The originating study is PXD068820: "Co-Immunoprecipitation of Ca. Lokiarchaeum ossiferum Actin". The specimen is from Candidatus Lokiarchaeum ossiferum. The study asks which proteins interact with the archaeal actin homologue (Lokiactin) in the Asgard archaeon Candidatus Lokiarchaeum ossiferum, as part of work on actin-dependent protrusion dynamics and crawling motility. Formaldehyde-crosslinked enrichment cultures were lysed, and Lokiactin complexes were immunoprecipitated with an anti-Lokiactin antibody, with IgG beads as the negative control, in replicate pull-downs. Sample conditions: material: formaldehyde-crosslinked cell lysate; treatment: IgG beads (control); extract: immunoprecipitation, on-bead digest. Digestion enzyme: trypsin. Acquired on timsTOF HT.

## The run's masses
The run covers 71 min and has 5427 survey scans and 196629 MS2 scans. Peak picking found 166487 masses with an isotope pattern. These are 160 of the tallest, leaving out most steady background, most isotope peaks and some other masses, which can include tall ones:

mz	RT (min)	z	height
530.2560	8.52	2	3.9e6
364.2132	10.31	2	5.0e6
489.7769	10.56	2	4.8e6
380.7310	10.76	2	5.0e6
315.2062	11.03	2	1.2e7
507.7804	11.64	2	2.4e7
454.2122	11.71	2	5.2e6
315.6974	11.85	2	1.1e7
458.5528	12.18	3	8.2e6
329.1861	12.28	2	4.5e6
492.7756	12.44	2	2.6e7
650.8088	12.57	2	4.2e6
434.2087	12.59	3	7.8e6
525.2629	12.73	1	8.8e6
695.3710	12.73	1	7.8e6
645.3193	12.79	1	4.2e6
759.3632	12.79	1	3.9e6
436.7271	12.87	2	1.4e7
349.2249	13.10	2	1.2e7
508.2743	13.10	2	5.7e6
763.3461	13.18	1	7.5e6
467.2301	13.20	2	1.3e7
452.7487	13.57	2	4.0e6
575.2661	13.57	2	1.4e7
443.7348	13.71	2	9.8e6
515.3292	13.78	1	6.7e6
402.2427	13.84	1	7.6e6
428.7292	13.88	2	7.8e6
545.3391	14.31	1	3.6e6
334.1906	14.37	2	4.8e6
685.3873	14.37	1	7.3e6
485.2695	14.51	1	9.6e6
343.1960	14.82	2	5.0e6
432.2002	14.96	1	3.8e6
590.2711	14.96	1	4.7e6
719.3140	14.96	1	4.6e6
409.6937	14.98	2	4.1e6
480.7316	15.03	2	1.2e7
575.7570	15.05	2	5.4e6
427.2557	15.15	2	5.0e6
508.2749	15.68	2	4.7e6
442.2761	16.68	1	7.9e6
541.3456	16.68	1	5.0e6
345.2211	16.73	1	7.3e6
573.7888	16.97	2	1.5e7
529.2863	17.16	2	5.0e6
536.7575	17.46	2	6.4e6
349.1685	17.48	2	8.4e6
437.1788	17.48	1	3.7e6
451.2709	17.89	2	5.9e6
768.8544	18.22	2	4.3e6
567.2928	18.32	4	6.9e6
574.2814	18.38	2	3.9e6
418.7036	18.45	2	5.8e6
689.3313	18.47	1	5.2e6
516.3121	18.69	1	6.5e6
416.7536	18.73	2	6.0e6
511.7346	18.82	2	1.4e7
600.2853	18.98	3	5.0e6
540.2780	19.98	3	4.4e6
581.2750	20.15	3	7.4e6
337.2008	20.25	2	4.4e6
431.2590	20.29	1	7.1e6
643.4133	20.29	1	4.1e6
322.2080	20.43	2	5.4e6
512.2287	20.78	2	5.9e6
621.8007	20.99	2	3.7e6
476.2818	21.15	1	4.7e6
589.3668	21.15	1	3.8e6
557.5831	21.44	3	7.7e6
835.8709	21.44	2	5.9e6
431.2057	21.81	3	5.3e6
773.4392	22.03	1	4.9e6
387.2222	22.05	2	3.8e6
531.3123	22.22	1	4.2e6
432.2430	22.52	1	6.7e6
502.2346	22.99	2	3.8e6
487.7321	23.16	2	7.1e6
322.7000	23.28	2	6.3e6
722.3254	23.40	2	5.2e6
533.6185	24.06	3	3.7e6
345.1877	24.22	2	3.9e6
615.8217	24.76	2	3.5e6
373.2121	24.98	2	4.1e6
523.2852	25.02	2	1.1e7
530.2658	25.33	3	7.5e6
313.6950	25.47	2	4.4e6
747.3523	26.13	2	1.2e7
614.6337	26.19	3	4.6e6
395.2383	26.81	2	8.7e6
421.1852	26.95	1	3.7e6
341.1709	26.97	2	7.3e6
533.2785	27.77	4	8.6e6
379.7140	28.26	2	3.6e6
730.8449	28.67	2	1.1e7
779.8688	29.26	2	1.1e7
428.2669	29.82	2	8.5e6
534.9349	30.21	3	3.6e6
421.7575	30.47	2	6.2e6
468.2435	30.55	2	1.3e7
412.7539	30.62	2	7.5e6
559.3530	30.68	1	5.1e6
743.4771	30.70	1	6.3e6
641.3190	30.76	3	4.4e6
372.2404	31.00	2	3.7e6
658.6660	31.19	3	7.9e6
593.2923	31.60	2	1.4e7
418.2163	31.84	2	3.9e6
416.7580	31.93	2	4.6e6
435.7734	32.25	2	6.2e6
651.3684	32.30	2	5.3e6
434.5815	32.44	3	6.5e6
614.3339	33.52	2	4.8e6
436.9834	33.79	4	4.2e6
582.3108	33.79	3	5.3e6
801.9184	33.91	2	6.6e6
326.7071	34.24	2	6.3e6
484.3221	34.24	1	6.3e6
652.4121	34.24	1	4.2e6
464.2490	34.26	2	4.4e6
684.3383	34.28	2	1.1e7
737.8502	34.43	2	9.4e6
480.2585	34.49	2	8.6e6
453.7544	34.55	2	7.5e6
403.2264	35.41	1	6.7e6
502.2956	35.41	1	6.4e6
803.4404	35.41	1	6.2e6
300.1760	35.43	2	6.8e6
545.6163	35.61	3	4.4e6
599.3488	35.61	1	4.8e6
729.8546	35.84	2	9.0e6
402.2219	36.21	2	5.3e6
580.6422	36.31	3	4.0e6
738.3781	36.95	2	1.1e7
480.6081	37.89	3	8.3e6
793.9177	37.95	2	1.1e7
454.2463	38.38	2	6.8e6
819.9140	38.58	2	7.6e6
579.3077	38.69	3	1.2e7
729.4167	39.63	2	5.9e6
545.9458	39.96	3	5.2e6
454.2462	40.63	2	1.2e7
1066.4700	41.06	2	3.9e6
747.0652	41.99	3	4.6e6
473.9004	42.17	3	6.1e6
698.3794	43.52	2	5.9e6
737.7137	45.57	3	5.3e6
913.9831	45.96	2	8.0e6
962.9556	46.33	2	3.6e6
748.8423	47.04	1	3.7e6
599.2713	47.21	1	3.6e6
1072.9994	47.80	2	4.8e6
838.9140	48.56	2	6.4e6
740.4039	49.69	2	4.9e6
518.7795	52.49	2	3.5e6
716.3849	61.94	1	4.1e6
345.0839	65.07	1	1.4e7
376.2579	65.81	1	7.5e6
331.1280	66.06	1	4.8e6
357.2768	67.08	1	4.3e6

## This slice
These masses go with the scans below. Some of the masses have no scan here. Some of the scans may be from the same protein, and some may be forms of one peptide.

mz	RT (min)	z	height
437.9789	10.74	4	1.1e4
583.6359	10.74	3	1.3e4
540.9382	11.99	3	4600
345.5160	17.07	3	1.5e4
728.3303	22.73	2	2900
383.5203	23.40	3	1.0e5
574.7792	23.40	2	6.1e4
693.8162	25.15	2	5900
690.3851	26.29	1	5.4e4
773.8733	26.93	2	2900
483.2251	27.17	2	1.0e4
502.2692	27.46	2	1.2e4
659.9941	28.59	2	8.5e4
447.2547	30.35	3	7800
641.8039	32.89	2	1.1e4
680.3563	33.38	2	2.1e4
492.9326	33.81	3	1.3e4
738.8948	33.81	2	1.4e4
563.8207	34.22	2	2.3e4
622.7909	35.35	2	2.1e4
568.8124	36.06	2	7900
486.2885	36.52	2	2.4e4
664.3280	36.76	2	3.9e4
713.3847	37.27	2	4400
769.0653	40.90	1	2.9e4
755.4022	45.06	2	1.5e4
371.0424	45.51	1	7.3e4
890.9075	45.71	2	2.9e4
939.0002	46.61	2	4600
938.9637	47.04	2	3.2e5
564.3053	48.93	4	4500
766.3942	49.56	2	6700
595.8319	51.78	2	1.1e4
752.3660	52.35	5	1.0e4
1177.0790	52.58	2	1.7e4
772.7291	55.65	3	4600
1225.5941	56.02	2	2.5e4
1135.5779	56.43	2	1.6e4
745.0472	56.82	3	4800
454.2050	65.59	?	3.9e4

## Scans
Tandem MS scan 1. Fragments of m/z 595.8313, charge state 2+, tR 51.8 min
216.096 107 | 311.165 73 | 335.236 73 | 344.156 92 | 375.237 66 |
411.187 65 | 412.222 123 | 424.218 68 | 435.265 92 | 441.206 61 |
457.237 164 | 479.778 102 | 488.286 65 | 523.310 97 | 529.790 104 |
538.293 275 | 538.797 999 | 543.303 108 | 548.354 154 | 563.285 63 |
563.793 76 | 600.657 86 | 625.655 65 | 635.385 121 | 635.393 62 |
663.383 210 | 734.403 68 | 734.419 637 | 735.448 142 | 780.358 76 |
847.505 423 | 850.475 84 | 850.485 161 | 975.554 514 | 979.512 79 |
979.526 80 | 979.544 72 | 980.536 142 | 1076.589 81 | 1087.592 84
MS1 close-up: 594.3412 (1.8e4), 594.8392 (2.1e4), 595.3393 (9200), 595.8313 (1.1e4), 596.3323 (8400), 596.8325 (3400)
What each peak is: 435.265: y3 +LFR | 548.354: y4 +I | 663.383: y5 +D | 734.419: y6 +A | 847.505: y7 +L | 975.554: y8 +Q | 488.286: y8^2 | 216.096: b2 +SQ | 344.156: b3 +Q | 457.237: b4 +L | 479.778: y8-NH3^2 | 543.303: y9-H2O^2
Matches:
  SQQLADILFR | 99%

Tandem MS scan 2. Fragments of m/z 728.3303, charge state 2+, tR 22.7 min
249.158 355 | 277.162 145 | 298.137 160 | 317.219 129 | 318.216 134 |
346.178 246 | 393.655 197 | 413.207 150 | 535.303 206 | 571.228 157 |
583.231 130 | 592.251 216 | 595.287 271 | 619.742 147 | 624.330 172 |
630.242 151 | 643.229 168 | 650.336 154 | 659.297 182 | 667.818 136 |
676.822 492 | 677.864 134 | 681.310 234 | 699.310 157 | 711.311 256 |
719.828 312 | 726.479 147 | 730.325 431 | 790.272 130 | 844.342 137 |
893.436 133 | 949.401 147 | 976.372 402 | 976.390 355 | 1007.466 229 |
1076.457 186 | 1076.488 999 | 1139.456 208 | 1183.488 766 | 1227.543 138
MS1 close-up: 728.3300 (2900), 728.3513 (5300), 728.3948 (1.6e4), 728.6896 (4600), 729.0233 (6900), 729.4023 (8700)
What each peak is: 317.219: y3 +IGK | 630.242: b5 | 790.272: b6 +C(cam) | 976.372: b8 +SV
Matches:
  REDNDC(cam)SVYIGK | 90%

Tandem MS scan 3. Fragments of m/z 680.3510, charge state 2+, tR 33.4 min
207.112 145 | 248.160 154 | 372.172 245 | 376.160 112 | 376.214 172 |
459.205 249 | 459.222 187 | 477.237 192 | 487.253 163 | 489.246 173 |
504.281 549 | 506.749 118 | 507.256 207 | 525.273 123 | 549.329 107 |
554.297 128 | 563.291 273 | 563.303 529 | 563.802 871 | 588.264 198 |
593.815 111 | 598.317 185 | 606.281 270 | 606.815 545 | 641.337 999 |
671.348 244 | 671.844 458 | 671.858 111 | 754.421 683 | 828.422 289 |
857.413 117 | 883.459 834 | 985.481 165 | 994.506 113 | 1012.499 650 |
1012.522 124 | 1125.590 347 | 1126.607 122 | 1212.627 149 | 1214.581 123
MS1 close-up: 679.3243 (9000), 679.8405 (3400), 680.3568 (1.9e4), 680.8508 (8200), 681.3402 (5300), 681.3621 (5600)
What each peak is: 248.160: y2 +TK | 376.214: y3 +Q | 504.281: y4 +Q | 641.337: y5 +H | 754.421: y6 +I | 883.459: y7 +E | 1012.499: y8 +E | 506.749: y8^2 | 1125.590: y9 +L | 563.303: y9^2 | 1212.627: y10 +S | 606.815: y10^2 | 477.237: b4 | 606.281: b5 +E | 487.253: y4-NH3 | 994.506: y8-H2O | 554.297: y9-H2O^2 | 459.222: b4-H2O | 588.264: b5-H2O | 207.112: a2 | 671.348: precursor-H2O^2 | 671.844: precursor-NH3^2
Matches:
  FSLEEIHQQTK | 99%

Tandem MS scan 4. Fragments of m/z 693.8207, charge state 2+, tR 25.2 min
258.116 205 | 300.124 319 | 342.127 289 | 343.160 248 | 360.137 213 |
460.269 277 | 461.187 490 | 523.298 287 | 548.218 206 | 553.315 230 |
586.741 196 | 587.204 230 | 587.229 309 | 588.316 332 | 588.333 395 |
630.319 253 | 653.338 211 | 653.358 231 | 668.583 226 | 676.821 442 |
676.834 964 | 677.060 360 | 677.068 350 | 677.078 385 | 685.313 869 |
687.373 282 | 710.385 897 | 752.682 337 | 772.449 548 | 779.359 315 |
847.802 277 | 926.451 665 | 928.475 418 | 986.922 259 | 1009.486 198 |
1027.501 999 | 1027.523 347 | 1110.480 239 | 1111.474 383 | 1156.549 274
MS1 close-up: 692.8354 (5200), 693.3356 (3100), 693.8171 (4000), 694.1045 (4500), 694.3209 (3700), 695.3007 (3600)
What each peak is: 653.358: y5 | 710.385: y6 +G | 926.451: y8 +SE | 1027.501: y9 +T | 1156.549: y10 +E | 360.137: b3 +TEE | 461.187: b4 +T | 548.218: b5 +S | 1009.486: y9-H2O | 342.127: b3-H2O | 685.313: precursor-NH3^2
Matches:
  TEETSEGTLTYR | 99%

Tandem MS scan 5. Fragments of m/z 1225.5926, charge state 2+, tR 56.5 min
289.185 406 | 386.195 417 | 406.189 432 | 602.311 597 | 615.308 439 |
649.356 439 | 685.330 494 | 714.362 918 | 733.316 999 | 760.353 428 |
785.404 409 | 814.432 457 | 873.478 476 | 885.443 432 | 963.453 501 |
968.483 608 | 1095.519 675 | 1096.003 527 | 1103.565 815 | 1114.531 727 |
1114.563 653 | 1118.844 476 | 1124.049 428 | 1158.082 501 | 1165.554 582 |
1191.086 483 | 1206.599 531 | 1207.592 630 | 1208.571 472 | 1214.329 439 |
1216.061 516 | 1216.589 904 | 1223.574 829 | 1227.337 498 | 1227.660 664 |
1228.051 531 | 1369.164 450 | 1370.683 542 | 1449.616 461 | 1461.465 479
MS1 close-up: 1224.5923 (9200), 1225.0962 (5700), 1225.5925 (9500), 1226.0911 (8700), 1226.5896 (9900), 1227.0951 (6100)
What each peak is: 289.185: y3 +AAK | 602.311: y6 +PTD | 615.308: b6 | 714.362: b7 +V | 785.404: b8 +A | 1114.563: b11 +SIE | 1216.589: precursor-H2O^2
Matches:
  EVSDAIVASIEMGPSNFTPTDAAK | 85%

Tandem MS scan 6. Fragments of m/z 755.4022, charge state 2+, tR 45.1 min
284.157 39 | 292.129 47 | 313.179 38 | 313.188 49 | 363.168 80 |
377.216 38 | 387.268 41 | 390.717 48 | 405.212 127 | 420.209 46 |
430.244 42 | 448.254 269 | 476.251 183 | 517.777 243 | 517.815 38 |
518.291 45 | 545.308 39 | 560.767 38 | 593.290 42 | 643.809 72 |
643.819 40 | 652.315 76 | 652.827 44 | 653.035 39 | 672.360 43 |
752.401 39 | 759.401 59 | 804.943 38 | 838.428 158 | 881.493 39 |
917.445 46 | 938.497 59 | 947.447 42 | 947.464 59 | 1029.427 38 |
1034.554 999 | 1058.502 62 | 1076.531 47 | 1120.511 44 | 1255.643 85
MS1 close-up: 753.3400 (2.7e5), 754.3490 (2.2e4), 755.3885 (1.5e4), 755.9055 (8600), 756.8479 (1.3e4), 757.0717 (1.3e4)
What each peak is: 838.428: y8 | 1034.554: y10 +PV | 517.777: y10^2 | 313.188: b4 | 476.251: b5 +Y | 672.360: b7 +PV | 759.401: b8 +S | 448.254: a5 | 284.157: int PVS | 292.129: int AGY | 363.168: int AAGY
Matches:
  LAAGYPVSGEFGLTK | 90%

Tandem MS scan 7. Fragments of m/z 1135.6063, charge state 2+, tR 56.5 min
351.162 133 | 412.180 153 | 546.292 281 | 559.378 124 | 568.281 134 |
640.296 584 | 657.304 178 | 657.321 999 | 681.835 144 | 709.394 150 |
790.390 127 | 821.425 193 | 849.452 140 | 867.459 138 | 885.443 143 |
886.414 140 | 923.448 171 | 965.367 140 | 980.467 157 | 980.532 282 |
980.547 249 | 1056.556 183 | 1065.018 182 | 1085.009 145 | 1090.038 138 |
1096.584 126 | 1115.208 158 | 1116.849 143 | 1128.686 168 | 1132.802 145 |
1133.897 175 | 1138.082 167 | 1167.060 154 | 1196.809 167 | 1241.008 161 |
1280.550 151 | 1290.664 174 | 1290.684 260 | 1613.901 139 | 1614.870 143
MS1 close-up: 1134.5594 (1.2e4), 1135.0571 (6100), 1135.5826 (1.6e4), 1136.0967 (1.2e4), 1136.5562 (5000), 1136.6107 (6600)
What each peak is: 546.292: y5 | 821.425: y7 +FQ | 1290.664: y12 | 1613.901: y15 +PII | 1056.556: y20^2 | 657.321: b7 | 867.459: b9 +PI | 980.547: b10 +I | 568.281: b6-H2O | 640.296: b7-NH3 | 849.452: b9-H2O
Matches:
  GTIAENAPIIPTSAIFQANVDK | 90%

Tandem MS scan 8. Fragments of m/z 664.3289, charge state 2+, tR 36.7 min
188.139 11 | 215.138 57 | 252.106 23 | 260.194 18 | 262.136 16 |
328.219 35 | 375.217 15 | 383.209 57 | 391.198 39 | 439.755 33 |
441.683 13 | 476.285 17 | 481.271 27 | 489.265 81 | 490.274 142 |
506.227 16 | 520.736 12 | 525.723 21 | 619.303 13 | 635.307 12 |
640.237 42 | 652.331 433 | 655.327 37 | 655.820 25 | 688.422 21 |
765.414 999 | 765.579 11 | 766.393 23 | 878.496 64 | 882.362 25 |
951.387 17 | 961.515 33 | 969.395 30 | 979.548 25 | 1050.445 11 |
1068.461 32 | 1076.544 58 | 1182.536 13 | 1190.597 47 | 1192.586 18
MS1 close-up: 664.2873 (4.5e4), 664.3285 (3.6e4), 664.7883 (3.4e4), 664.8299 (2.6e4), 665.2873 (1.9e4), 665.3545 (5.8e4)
What each peak is: 260.194: y2 +LK | 688.422: y6 | 961.515: y9 +ASD | 481.271: y9^2 | 1076.544: y10 +D | 1190.597: y11 +N | 252.106: b2 +HN | 640.237: b6 | 882.362: b8 +LE | 441.683: b8^2 | 969.395: b9 +S | 1068.461: b10 +V | 951.387: b9-H2O | 1050.445: b10-H2O | 525.723: b10-H2O^2 | 655.327: precursor-H2O^2 | 655.820: precursor-NH3^2
Matches:
  HNDASDLESVLK | 99%

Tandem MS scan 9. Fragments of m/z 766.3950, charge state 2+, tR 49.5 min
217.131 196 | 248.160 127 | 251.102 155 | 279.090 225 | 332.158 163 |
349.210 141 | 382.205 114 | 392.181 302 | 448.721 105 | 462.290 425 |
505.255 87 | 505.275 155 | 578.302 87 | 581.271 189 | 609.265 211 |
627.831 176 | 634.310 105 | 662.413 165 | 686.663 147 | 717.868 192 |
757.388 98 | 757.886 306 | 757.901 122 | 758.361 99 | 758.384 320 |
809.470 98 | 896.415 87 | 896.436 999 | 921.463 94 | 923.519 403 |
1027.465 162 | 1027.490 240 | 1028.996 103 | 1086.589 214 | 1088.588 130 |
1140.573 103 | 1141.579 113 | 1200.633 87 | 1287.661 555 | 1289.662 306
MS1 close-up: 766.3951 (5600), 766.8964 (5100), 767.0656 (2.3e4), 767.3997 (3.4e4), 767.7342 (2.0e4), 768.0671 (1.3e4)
What each peak is: 248.160: y2 +TK | 349.210: y3 +T | 462.290: y4 +I | 662.413: y6 +SI | 809.470: y7 +F | 923.519: y8 +N | 1086.589: y9 +Y | 1200.633: y10 +N | 1287.661: y11 +S | 717.868: y12^2 +F | 332.158: b3 +PFS | 609.265: b5 +NY | 217.131: a2 | 581.271: a5 | 757.388: precursor-H2O^2 | 757.886: precursor-NH3^2 | 758.384: precursor-NH3^2 iso1
Matches:
  PFSNYNFSIITTK | 99%

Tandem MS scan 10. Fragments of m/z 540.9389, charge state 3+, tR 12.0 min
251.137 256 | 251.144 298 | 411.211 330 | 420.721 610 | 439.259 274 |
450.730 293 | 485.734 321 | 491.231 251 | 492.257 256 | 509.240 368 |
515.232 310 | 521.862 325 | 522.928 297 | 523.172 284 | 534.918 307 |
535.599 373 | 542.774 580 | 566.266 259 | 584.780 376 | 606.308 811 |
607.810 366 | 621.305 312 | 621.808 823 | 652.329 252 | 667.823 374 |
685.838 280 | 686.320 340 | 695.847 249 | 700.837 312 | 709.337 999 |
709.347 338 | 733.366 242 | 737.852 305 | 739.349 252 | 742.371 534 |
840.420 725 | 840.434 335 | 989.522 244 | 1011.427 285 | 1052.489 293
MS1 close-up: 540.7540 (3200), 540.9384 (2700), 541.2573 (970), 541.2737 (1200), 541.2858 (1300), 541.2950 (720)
What each peak is: 606.308: y6 | 840.420: y8 +PH | 420.721: y8^2 | 621.305: y12^2 | 685.838: y13^2 +E | 742.371: y14^2 +L | 509.240: b4 | 566.266: b5 +G | 709.337: b13^2 | 737.852: b14^2 +G | 251.137: y5-H2O^2 | 733.366: y14-H2O^2 | 491.231: b4-H2O | 700.837: b13-NH3^2
Matches:
  HLEEGSKPHSTVDGK | 99%

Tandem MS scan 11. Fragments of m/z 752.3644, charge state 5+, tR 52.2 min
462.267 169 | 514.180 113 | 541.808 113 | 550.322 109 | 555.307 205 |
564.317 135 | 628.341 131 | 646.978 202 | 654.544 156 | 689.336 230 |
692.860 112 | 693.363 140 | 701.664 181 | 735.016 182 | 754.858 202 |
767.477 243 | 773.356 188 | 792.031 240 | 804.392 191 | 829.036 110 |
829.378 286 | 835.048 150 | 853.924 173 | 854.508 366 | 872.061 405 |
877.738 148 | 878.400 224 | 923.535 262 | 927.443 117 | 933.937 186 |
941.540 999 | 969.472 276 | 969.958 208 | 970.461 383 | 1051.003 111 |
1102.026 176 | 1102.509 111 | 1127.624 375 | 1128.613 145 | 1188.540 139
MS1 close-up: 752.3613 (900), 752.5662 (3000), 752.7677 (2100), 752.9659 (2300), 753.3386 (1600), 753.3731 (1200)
What each peak is: no ion series assigned
Matches: unidentified

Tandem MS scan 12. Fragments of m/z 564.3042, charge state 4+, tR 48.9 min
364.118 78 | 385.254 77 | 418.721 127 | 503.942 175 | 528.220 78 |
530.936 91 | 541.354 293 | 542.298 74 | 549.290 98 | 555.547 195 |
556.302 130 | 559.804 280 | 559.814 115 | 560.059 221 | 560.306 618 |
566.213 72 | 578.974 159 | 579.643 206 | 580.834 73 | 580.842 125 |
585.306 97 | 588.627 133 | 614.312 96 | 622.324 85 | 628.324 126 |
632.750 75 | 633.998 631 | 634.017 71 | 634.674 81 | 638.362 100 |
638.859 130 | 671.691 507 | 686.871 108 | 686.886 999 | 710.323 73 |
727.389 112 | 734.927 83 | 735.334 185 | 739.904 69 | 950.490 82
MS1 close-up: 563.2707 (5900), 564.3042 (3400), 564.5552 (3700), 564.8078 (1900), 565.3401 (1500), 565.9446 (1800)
What each peak is: 541.354: y4 | 580.842: y9^2 | 638.362: y10^2 +D | 686.886: y11^2 +P | 503.942: y12^3 +H | 950.490: y15^2 +FEN | 633.998: y15^3 | 671.691: y16^3 +I | 614.312: b5-NH3 | 727.389: b6-H2O | 735.334: b12-H2O^2 | 559.804: precursor-H2O^4 | 560.059: precursor-NH3^4 | 528.220: int FENH | 638.859: y10^2 iso1
Matches:
  QLIFENHPDTEYLIPIRR | 90%

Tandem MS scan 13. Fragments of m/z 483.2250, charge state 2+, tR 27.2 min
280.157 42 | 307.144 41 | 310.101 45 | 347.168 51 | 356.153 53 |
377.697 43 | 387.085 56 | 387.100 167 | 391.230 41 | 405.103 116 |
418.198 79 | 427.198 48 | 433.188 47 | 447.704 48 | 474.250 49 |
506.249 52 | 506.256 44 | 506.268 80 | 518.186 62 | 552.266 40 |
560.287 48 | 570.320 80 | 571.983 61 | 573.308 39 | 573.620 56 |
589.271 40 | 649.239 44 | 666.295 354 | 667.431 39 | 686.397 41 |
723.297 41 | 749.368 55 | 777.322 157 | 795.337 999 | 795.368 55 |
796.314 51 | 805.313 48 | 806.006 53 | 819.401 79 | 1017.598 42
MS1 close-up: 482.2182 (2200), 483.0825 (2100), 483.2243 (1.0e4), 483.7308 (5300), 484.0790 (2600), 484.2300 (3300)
What each peak is: 391.230: y3 +LMK | 506.268: y4 +D | 666.295: y5 +C(cam) | 795.337: y6 +E | 447.704: y7^2 +V | 777.322: y6-H2O
Matches:
  AVEC(cam)DLMK | 99%

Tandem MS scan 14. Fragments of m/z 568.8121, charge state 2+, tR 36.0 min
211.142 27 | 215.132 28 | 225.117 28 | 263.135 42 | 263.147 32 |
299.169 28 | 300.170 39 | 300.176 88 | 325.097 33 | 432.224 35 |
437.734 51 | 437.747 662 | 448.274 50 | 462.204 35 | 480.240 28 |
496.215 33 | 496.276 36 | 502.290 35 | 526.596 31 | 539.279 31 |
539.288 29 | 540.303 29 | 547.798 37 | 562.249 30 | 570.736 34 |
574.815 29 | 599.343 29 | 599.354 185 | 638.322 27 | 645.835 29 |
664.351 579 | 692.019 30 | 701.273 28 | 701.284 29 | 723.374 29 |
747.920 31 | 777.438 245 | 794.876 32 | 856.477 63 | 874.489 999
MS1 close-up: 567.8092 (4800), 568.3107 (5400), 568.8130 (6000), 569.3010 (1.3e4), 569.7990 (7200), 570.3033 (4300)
What each peak is: 448.274: y4 | 664.351: y6 +SE | 777.438: y7 +I | 874.489: y8 +P | 437.747: y8^2 | 263.135: b2 +YV | 856.477: y8-H2O | 211.142: int PI | 540.303: int PISEL
Matches:
  YVPISELSTK | 90%

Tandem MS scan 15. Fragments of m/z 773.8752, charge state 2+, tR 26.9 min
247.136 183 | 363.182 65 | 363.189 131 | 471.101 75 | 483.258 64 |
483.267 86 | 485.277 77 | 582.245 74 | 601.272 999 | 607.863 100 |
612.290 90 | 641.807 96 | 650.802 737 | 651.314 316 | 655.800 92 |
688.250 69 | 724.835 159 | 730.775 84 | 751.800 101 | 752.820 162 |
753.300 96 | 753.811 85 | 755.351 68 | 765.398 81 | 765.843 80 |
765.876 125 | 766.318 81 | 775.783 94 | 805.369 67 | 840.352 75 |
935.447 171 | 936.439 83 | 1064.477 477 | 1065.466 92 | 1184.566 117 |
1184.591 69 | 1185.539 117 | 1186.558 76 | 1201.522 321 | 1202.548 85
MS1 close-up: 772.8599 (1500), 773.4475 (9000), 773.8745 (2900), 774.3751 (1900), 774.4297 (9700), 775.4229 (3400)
What each peak is: 363.189: y3 +TDK | 935.447: y8 | 1064.477: y9 +E | 1201.522: y10 +H | 601.272: y10^2 | 650.802: y11^2 +V | 483.267: b4 | 1184.566: b10 | 641.807: y11-H2O^2
Matches:
  VFVHEDTIQDTDK | 90%

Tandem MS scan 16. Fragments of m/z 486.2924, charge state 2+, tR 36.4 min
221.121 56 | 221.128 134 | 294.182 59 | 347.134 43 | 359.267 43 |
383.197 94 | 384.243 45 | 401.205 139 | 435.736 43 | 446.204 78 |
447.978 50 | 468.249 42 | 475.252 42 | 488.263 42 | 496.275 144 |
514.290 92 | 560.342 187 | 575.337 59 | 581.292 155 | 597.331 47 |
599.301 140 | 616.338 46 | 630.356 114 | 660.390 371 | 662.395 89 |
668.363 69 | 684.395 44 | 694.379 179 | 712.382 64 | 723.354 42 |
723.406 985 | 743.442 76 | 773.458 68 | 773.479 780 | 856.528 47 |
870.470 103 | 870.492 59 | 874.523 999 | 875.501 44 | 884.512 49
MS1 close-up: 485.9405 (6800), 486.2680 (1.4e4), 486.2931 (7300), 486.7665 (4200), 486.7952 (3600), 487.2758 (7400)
What each peak is: 660.390: y6 | 773.479: y7 +L | 874.523: y8 +T | 599.301: b6 | 712.382: b7 +I | 294.182: b3-H2O | 581.292: b6-H2O | 694.379: b7-H2O
Matches:
  PTLGETIIK | 99%

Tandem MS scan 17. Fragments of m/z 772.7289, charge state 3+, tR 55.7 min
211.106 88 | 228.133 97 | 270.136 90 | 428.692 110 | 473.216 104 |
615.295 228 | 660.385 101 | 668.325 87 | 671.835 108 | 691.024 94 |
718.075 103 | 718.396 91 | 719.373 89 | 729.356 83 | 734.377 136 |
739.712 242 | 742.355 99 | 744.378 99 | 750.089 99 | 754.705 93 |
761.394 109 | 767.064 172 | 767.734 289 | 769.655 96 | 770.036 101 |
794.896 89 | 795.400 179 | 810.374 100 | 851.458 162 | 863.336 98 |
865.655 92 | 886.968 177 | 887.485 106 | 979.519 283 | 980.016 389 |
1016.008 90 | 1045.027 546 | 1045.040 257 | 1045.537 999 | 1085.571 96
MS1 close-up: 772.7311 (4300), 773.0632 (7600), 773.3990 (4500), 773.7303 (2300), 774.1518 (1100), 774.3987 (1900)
What each peak is: 660.385: y6 | 744.378: y13^2 | 851.458: y15^2 +LT | 886.968: y16^2 +A | 979.519: y18^2 +NA | 1045.040: y19^2 +M | 739.712: y20^3 +Q | 228.133: b2 +VQ | 473.216: b4 +MN | 615.295: b6 +AA | 671.835: b12^2 | 729.356: b13^2 +D | 211.106: b2-NH3 | 767.064: precursor-NH3^3 | 980.016: y18^2 iso1
Matches:
  VQMNAALTREDLDQALASIEK | 90%

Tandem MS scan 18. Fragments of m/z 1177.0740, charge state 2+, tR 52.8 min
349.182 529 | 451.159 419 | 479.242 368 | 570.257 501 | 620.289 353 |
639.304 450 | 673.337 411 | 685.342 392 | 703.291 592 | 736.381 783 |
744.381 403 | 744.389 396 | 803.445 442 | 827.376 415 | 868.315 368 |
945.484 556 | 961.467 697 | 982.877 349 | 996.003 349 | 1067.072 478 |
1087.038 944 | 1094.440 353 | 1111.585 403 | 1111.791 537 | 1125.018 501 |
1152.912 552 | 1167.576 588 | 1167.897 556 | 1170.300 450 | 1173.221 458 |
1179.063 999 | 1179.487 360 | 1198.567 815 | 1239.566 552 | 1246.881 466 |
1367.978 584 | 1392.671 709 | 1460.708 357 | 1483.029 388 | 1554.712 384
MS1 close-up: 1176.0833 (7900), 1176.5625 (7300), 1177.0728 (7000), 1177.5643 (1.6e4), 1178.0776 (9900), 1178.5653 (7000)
What each peak is: no ion series assigned
Matches: no reliable match

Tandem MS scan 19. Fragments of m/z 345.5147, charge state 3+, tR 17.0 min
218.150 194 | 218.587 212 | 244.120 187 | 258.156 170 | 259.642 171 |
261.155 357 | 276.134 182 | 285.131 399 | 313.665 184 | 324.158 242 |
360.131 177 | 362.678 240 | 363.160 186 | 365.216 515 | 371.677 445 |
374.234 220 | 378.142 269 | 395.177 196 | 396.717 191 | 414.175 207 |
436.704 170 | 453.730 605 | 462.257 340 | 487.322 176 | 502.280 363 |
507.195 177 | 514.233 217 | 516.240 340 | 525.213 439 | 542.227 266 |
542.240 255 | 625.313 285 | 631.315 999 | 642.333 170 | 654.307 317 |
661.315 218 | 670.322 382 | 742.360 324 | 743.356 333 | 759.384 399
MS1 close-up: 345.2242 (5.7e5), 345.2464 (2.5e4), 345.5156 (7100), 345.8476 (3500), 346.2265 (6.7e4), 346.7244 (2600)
What each peak is: 218.150: y2 +AK | 365.216: y3 +F | 502.280: y4 +H | 631.315: y5 +E | 759.384: y6 +Q | 453.730: y7^2 +F | 670.322: b5 | 742.360: y6-NH3 | 371.677: y6-NH3^2 | 258.156: b2-H2O | 516.240: b4-NH3 | 642.333: a5 | 276.134: int FQ | 414.175: int EHF
Matches:
  KFQEHFAK | 90%

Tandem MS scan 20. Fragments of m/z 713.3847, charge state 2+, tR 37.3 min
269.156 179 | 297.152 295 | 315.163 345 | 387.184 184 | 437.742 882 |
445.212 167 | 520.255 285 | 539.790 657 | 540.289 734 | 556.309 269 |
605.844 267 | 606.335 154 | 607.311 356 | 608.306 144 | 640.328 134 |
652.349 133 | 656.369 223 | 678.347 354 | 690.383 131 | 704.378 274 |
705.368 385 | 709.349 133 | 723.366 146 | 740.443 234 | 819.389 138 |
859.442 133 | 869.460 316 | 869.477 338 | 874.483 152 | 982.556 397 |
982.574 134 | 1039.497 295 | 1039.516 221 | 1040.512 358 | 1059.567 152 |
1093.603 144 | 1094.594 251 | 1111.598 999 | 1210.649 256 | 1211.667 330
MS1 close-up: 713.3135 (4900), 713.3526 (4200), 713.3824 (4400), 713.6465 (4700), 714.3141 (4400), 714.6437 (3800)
What each peak is: 740.443: y6 | 869.477: y7 +E | 982.556: y8 +I | 1111.598: y9 +E | 556.309: y9^2 | 1210.649: y10 +V | 605.844: y10^2 | 656.369: y11^2 +T | 315.163: b3 +NTV | 640.328: b11^2 | 1093.603: y9-H2O | 1094.594: y9-NH3 | 297.152: b3-H2O | 704.378: precursor-H2O^2
Matches:
  NTVEIETHLLEK | 99%

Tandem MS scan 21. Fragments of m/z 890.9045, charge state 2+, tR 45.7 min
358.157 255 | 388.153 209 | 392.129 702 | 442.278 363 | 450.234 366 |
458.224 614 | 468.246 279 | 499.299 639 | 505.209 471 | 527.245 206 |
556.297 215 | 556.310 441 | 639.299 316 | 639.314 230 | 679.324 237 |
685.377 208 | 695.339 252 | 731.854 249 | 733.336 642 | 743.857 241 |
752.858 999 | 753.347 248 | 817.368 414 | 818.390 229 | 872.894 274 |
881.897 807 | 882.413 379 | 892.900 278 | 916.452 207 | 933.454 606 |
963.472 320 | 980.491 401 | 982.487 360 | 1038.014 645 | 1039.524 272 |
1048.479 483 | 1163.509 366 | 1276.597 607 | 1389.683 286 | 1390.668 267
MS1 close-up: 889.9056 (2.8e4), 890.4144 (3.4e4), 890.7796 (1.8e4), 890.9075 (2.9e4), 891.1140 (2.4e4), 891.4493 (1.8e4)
What each peak is: 392.129: y3 +DEE | 505.209: y4 +L | 458.224: b4 | 733.336: b7 +SST | 933.454: b9 +SL | 1048.479: b10 +D | 1163.509: b11 +D | 1276.597: b12 +L | 1389.683: b13 +L | 695.339: b13^2 | 752.858: b14^2 +D | 817.368: b15^2 +E | 527.245: b5-H2O | 743.857: b14-H2O^2 | 881.897: precursor-H2O^2
Matches:
  AKEESSTSLDDLLDEE | 99%

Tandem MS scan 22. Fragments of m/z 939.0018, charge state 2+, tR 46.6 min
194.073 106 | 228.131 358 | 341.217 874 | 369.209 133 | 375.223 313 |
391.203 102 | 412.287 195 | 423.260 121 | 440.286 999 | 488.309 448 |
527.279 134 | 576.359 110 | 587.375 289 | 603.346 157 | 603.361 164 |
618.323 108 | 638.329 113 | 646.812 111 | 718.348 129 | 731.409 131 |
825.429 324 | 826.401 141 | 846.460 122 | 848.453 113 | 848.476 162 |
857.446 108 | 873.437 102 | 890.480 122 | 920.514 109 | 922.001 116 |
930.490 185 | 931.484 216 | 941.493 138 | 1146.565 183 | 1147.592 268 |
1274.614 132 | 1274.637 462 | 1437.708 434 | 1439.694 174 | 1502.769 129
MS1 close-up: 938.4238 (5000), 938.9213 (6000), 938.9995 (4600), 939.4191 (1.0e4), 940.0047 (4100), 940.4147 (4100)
What each peak is: 375.223: y3 +VEK | 488.309: y4 +I | 587.375: y5 +V | 1146.565: y10 | 1274.637: y11 +Q | 1437.708: y12 +Y | 825.429: y14^2 +LV | 228.131: b2 +VQ | 341.217: b3 +L | 440.286: b4 +V | 603.346: b5 +Y | 731.409: b6 +Q | 1502.769: b13 | 423.260: b4-NH3 | 941.493: b8-H2O | 930.490: precursor-NH3^2
Matches:
  VQLVYQNNAEMVIVEK | 99%

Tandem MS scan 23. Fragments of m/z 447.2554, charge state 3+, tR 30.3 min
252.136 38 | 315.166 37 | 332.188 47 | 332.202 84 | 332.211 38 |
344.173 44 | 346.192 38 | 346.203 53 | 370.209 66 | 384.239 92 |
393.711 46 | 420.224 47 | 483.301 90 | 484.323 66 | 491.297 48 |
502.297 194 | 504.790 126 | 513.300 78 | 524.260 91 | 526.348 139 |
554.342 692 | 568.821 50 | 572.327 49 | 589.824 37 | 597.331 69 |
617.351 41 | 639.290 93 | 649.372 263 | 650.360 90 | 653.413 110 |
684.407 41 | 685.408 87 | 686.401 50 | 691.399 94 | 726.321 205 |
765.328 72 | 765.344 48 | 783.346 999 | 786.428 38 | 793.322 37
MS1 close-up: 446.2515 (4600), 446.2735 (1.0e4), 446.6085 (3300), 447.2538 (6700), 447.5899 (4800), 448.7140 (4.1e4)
What each peak is: 332.188: y3 +QGK | 502.297: y5 +GL | 649.372: y6 +F | 786.428: y7 +H | 393.711: y7^2 | 384.239: b4 | 483.301: b5 +V | 554.342: b6 +A | 691.399: b7 +H | 346.203: b7^2 | 504.790: b10^2 +FGL | 568.821: b11^2 +Q | 597.331: b12^2 +G | 315.166: y3-NH3 | 526.348: a6
Matches:
  GRGIVAHFGLQGK | 99%

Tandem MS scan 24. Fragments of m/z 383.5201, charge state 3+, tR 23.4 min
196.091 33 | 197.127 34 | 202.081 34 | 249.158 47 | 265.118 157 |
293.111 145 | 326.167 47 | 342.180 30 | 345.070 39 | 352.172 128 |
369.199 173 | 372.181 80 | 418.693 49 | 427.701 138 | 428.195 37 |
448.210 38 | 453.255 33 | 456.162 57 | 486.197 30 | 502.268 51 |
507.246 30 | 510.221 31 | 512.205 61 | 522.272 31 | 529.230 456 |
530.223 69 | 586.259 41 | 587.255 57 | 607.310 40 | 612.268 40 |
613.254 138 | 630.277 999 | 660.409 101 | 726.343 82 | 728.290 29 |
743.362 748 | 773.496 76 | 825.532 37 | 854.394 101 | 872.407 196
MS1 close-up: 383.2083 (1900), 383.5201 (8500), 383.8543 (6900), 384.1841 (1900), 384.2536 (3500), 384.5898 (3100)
What each peak is: 369.199: y3 +HGR | 529.230: y4 +C(cam) | 265.118: y4^2 | 630.277: y5 +T | 743.362: y6 +I | 372.181: y6^2 | 872.407: y7 +E | 352.172: y3-NH3 | 512.205: y4-NH3 | 612.268: y5-H2O | 613.254: y5-NH3 | 854.394: y7-H2O | 427.701: y7-H2O^2 | 428.195: y7-NH3^2 | 249.158: a2 | 293.111: int YE | 507.246: int YEIT
Matches:
  IYEITC(cam)HGR | 99%

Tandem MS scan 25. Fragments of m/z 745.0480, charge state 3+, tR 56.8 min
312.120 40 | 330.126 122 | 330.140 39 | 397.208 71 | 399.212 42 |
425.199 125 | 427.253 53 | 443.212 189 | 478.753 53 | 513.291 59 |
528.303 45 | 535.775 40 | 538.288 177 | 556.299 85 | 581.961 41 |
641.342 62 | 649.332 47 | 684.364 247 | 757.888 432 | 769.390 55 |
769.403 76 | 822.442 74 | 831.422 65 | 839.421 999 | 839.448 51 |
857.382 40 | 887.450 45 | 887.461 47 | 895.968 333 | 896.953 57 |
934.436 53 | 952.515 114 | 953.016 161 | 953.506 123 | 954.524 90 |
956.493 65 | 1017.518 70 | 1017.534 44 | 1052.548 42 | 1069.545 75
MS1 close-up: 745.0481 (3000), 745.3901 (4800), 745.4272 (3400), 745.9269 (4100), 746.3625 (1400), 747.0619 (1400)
What each peak is: 399.212: y3 +SHR | 641.342: y5 +EL | 769.390: y6 +Q | 1069.545: y9 +NSV | 684.364: y12^2 +ANI | 757.888: y13^2 +F | 839.421: y14^2 +Y | 895.968: y15^2 +L | 952.515: y16^2 +L | 1052.548: y18^2 +AE | 330.126: b3 +EAE | 443.212: b4 +L | 556.299: b5 +L | 887.450: y15-NH3^2 | 312.120: b3-H2O | 425.199: b4-H2O | 538.288: b5-H2O | 528.303: a5 | 427.253: int AELL | 953.016: y16^2 iso1
Matches:
  EAELLYFANINSVQELSHR | 99%

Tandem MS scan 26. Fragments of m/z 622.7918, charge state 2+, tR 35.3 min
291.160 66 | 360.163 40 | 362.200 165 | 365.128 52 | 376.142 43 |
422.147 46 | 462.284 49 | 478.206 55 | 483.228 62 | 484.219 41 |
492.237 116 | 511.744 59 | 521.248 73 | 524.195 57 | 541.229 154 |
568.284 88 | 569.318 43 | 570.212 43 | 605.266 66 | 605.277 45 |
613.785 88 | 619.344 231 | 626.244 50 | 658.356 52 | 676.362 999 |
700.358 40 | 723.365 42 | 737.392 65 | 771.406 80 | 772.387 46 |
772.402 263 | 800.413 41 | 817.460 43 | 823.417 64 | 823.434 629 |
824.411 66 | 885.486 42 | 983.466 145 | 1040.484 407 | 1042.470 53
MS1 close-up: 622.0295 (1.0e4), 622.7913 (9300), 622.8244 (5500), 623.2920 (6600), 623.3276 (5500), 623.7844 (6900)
What each peak is: 362.200: y4 | 619.344: y7 +GTV | 676.362: y8 +G | 823.434: y9 +F | 983.466: y10 +C(cam) | 492.237: y10^2 | 1040.484: y11 +G | 422.147: b4 | 626.244: b6 +FG | 658.356: y8-H2O | 483.228: y10-H2O^2 | 511.744: y11-H2O^2 | 613.785: precursor-H2O^2 | 365.128: int FGC(cam)
Matches:
  GFGC(cam)FGGTVAGSK | 99%

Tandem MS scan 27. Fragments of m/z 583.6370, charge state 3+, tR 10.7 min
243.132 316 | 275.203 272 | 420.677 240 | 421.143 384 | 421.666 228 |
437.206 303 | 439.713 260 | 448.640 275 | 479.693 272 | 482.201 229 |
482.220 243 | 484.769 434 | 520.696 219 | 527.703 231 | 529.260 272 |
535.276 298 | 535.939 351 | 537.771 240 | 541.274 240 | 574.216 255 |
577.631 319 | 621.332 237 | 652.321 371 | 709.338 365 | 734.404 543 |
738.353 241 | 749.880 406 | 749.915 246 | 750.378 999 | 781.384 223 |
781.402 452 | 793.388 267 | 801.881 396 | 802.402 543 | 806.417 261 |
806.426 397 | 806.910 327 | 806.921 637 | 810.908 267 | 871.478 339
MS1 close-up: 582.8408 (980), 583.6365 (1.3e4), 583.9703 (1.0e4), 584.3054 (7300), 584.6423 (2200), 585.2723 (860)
Compared with scan 10, this peptide measures about 128.09 Da heavier. Recurring here: that scan's b13^2. Shifted by that mass, divided by the ion's charge: that scan's y6 to 734.404 (y7 here), y8^2 to 484.769 (y9^2 here), y13^2 to 749.880 (y14^2 here), y14^2 to 806.417 (y15^2 here).
What each peak is: 275.203: y2 +KK | 734.404: y7 | 871.478: y8 +H | 484.769: y9^2 +P | 749.880: y14^2 | 806.417: y15^2 +L | 781.384: b7 | 709.338: b13^2 | 793.388: b15-NH3^2 | 577.631: precursor-H2O^3
Matches:
  HLEEGSKPHSTVDGKK | 90%

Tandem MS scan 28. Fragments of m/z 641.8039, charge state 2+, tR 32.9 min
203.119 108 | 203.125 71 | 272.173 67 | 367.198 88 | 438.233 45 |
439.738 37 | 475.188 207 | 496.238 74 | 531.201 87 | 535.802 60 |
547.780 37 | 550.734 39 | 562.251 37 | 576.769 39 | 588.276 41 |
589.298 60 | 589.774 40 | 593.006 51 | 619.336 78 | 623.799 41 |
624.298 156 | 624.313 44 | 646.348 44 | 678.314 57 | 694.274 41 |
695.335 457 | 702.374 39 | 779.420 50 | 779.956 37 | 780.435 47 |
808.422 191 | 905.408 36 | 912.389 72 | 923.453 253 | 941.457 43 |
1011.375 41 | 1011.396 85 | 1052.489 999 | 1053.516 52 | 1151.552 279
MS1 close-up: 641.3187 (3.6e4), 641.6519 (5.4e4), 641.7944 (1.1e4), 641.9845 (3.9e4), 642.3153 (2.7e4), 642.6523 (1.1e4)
What each peak is: 367.198: y3 +YGK | 496.238: y4 +E | 624.298: y5 +Q | 695.335: y6 +A | 808.422: y7 +I | 923.453: y8 +D | 1052.489: y9 +E | 1151.552: y10 +V | 475.188: b4 | 588.276: b5 +I | 678.314: y6-NH3 | 203.119: a2
Matches:
  MVEDIAQEYGK | 99%

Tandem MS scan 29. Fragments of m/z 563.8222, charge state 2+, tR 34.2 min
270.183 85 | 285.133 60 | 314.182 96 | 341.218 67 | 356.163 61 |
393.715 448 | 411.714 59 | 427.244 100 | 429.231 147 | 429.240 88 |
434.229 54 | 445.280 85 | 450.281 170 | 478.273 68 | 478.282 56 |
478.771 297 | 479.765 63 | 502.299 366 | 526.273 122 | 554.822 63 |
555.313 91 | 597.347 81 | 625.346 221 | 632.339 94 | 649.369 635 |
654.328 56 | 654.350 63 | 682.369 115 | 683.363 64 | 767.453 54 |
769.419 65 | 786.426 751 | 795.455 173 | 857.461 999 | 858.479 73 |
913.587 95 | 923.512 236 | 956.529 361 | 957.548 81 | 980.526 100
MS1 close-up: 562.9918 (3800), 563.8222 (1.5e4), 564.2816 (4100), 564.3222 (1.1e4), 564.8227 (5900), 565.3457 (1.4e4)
Compared with scan 23, this peptide measures about 213.11 Da lighter. Shared peaks include scan 23's y5, y6, y7 and y7^2. Moved by the same mass: that scan's b5 to 270.183 (b3 here), b6 to 341.218 (b4 here), b7 to 478.273 (b5 here).
What each peak is: 445.280: y4 | 502.299: y5 +G | 649.369: y6 +F | 786.426: y7 +H | 393.715: y7^2 | 857.461: y8 +A | 429.231: y8^2 | 956.529: y9 +V | 478.771: y9^2 | 270.183: b3 +GIV | 341.218: b4 +A | 478.273: b5 +H | 625.346: b6 +F | 682.369: b7 +G | 795.455: b8 +L | 923.512: b9 +Q | 980.526: b10 +G | 314.182: y3-H2O | 632.339: y6-NH3 | 450.281: a5 | 597.347: a6 | 767.453: a8 | 554.822: precursor-H2O^2 | 555.313: precursor-NH3^2 | 285.133: int HF
Matches:
  GIVAHFGLQGK | 99%

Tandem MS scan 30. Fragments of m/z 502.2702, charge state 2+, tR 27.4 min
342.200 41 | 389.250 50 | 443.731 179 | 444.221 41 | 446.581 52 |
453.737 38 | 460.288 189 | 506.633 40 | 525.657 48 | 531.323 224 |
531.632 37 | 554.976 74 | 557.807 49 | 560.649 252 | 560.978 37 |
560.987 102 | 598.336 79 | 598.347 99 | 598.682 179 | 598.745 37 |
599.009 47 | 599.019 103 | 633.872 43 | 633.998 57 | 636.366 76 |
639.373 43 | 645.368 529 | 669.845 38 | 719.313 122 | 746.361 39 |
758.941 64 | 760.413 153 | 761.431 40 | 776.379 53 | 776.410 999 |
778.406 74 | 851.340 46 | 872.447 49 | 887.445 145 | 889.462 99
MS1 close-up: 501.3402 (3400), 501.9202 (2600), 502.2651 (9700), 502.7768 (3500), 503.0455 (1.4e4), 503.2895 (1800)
What each peak is: 389.250: y3 +LTR | 460.288: y4 +A | 531.323: y5 +A | 645.368: y6 +N | 776.410: y7 +M | 887.445: y8-NH3 | 443.731: y8-H2O^2 | 444.221: y8-NH3^2
Matches:
  VQMNAALTR | 99%

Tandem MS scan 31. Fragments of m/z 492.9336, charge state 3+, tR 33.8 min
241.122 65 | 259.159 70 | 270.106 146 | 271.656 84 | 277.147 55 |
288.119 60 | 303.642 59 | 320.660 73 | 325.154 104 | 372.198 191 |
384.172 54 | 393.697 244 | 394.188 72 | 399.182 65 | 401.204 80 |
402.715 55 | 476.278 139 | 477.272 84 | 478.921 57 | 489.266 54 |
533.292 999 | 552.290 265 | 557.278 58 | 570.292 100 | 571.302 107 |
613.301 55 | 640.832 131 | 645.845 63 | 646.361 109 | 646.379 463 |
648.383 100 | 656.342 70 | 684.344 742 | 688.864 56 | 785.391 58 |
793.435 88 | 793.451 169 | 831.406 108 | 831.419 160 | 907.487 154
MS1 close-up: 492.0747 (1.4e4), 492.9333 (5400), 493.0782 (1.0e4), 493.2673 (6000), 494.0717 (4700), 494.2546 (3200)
What each peak is: 476.278: y4 | 533.292: y5 +G | 646.379: y6 +L | 793.451: y7 +F | 907.487: y8 +N | 372.198: b3 +TRN | 570.292: b5 +PT | 684.344: b6 +N | 831.406: b7 +F | 552.290: b5-H2O | 656.342: a6 | 270.106: int GTE-H2O | 288.119: int GTE | 401.204: int LGTE
Matches:
  TRNPTNFLGTEVK | 99%

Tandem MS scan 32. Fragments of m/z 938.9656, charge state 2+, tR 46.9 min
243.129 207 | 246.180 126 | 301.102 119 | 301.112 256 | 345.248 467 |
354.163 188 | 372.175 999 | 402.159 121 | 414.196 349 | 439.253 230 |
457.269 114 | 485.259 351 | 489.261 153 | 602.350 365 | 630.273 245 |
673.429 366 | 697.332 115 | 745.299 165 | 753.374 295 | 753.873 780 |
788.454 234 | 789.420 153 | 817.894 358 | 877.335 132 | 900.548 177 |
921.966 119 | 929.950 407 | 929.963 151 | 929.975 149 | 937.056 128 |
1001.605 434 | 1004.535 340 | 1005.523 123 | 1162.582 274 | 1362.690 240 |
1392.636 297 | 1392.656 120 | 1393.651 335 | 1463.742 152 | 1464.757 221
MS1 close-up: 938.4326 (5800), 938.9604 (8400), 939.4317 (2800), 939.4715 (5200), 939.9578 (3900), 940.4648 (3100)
What each peak is: 246.180: y2 +VK | 345.248: y3 +V | 673.429: y6 +NTI | 900.548: y8 +QV | 1001.605: y9 +T | 1362.690: y12 +DDM | 1463.742: y13 +T | 301.112: b3 +GNE | 414.196: b4 +I | 630.273: b6 +TD | 745.299: b7 +D | 929.963: precursor-H2O^2 | 1464.757: y13 iso1
Matches:
  GNEITDDMTQVNTIVVK | 99%

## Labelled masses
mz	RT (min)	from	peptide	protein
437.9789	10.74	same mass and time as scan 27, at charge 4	HLEEGSKPHSTVDGKK	2-amino-3-ketobutyrate coenzyme A ligase (A0ABY6HKG1)
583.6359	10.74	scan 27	HLEEGSKPHSTVDGKK	2-amino-3-ketobutyrate coenzyme A ligase (A0ABY6HKG1)
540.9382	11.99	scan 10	HLEEGSKPHSTVDGK	2-amino-3-ketobutyrate coenzyme A ligase (A0ABY6HKG1)
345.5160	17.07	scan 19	KFQEHFAK	2-amino-3-ketobutyrate coenzyme A ligase (A0ABY6HKG1)
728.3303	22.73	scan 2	REDNDC(cam)SVYIGK	albA
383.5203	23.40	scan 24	IYEITC(cam)HGR	pyruvate synthase (A0ABY6HRJ8)
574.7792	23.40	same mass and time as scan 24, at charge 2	IYEITC(cam)HGR	pyruvate synthase (A0ABY6HRJ8)
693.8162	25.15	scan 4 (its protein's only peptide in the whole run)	TEETSEGTLTYR	MaoC-like domain-containing protein (A0ABY6HXH3) (rests on one peptide)
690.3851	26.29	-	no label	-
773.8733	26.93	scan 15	VFVHEDTIQDTDK	Ferredoxin-type protein NapF (A0ABY6HW74)
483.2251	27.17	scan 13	AVEC(cam)DLMK	SDR family oxidoreductase (A0ABY6HUL1)
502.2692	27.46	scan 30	VQMNAALTR	2-amino-3-ketobutyrate coenzyme A ligase (A0ABY6HKG1)
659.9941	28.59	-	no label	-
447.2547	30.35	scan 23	GRGIVAHFGLQGK	2-amino-3-ketobutyrate coenzyme A ligase (A0ABY6HKG1)
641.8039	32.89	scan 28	MVEDIAQEYGK	SDR family oxidoreductase (A0ABY6HUL1)
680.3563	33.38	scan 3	FSLEEIHQQTK	DUF4332 domain-containing protein (A0ABY6HRN1)
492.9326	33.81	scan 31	TRNPTNFLGTEVK	2-amino-3-ketobutyrate coenzyme A ligase (A0ABY6HKG1)
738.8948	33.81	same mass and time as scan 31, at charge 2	TRNPTNFLGTEVK	2-amino-3-ketobutyrate coenzyme A ligase (A0ABY6HKG1)
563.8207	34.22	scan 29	GIVAHFGLQGK	2-amino-3-ketobutyrate coenzyme A ligase (A0ABY6HKG1)
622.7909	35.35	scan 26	GFGC(cam)FGGTVAGSK	2-amino-3-ketobutyrate coenzyme A ligase (A0ABY6HKG1)
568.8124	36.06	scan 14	YVPISELSTK	Carboxypeptidase regulatory-like domain-containing protein (A0ABY6HZG1)
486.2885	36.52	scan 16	PTLGETIIK	Uncharacterized protein (A0ABY6HWD5)
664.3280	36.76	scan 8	HNDASDLESVLK	2-amino-3-ketobutyrate coenzyme A ligase (A0ABY6HKG1)
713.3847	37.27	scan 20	NTVEIETHLLEK	protein-synthesizing GTPase (A0ABY6HYL8)
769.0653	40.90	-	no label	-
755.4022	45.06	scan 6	LAAGYPVSGEFGLTK	NADH:ubiquinone oxidoreductase-like 20kDa subunit domain-containing protein (A0ABY6HR48)
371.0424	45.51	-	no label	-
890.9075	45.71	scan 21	AKEESSTSLDDLLDEE	Carboxypeptidase regulatory-like domain-containing protein (A0ABY6HZG1)
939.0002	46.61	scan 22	VQLVYQNNAEMVIVEK	Carboxypeptidase regulatory-like domain-containing protein (A0ABY6HZG1)
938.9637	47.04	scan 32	GNEITDDMTQVNTIVVK	rps6e
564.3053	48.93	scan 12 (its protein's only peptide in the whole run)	QLIFENHPDTEYLIPIRR	PhoU domain-containing protein (A0ABY6HU34) (rests on one peptide)
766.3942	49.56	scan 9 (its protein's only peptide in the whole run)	PFSNYNFSIITTK	YjbQ family protein (A0ABY6HND9) (rests on one peptide)
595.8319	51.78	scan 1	SQQLADILFR	2-amino-3-ketobutyrate coenzyme A ligase (A0ABY6HKG1)
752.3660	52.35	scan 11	no label	-
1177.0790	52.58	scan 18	no label	-
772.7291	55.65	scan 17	VQMNAALTREDLDQALASIEK	2-amino-3-ketobutyrate coenzyme A ligase (A0ABY6HKG1)
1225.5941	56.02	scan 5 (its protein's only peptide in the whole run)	EVSDAIVASIEMGPSNFTPTDAAK	DNA topoisomerase (ATP-hydrolyzing) (A0ABY6HXQ4) (rests on one peptide)
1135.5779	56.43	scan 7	GTIAENAPIIPTSAIFQANVDK	protein-synthesizing GTPase (A0ABY6HYL8)
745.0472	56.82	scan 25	EAELLYFANINSVQELSHR	DUF4332 domain-containing protein (A0ABY6HRN1)
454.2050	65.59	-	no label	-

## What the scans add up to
- Scans 1, 8, 10, 17, 19, 23, 26, 27, 29, 30 and 31: 11 peptides of 2-amino-3-ketobutyrate coenzyme A ligase (NEF87_000165, A0ABY6HKG1). These scans cover residues 2-14, 27-42, 90-97, 154-165, 220-232, 243-255, 335-344 and 367-387 of its 395 residues.
- Scans 3 and 25: 2 peptides of DUF4332 domain-containing protein (NEF87_002450, A0ABY6HRN1). These scans cover residues 34-44 and 69-87 of its 260 residues.
- Scans 7 and 20: 2 peptides of protein-synthesizing GTPase (NEF87_003956, A0ABY6HYL8). These scans cover residues 233-254 and 388-399 of its 476 residues.
- Scans 13 and 28: 2 peptides of SDR family oxidoreductase (NEF87_002424, A0ABY6HUL1). These scans cover residues 65-72 and 102-112 of its 286 residues.
- Scans 14, 21 and 22: 3 peptides of Carboxypeptidase regulatory-like domain-containing protein (NEF87_005053, A0ABY6HZG1). These scans cover residues 834-849, 1272-1281 and 1288-1303 of its 1303 residues.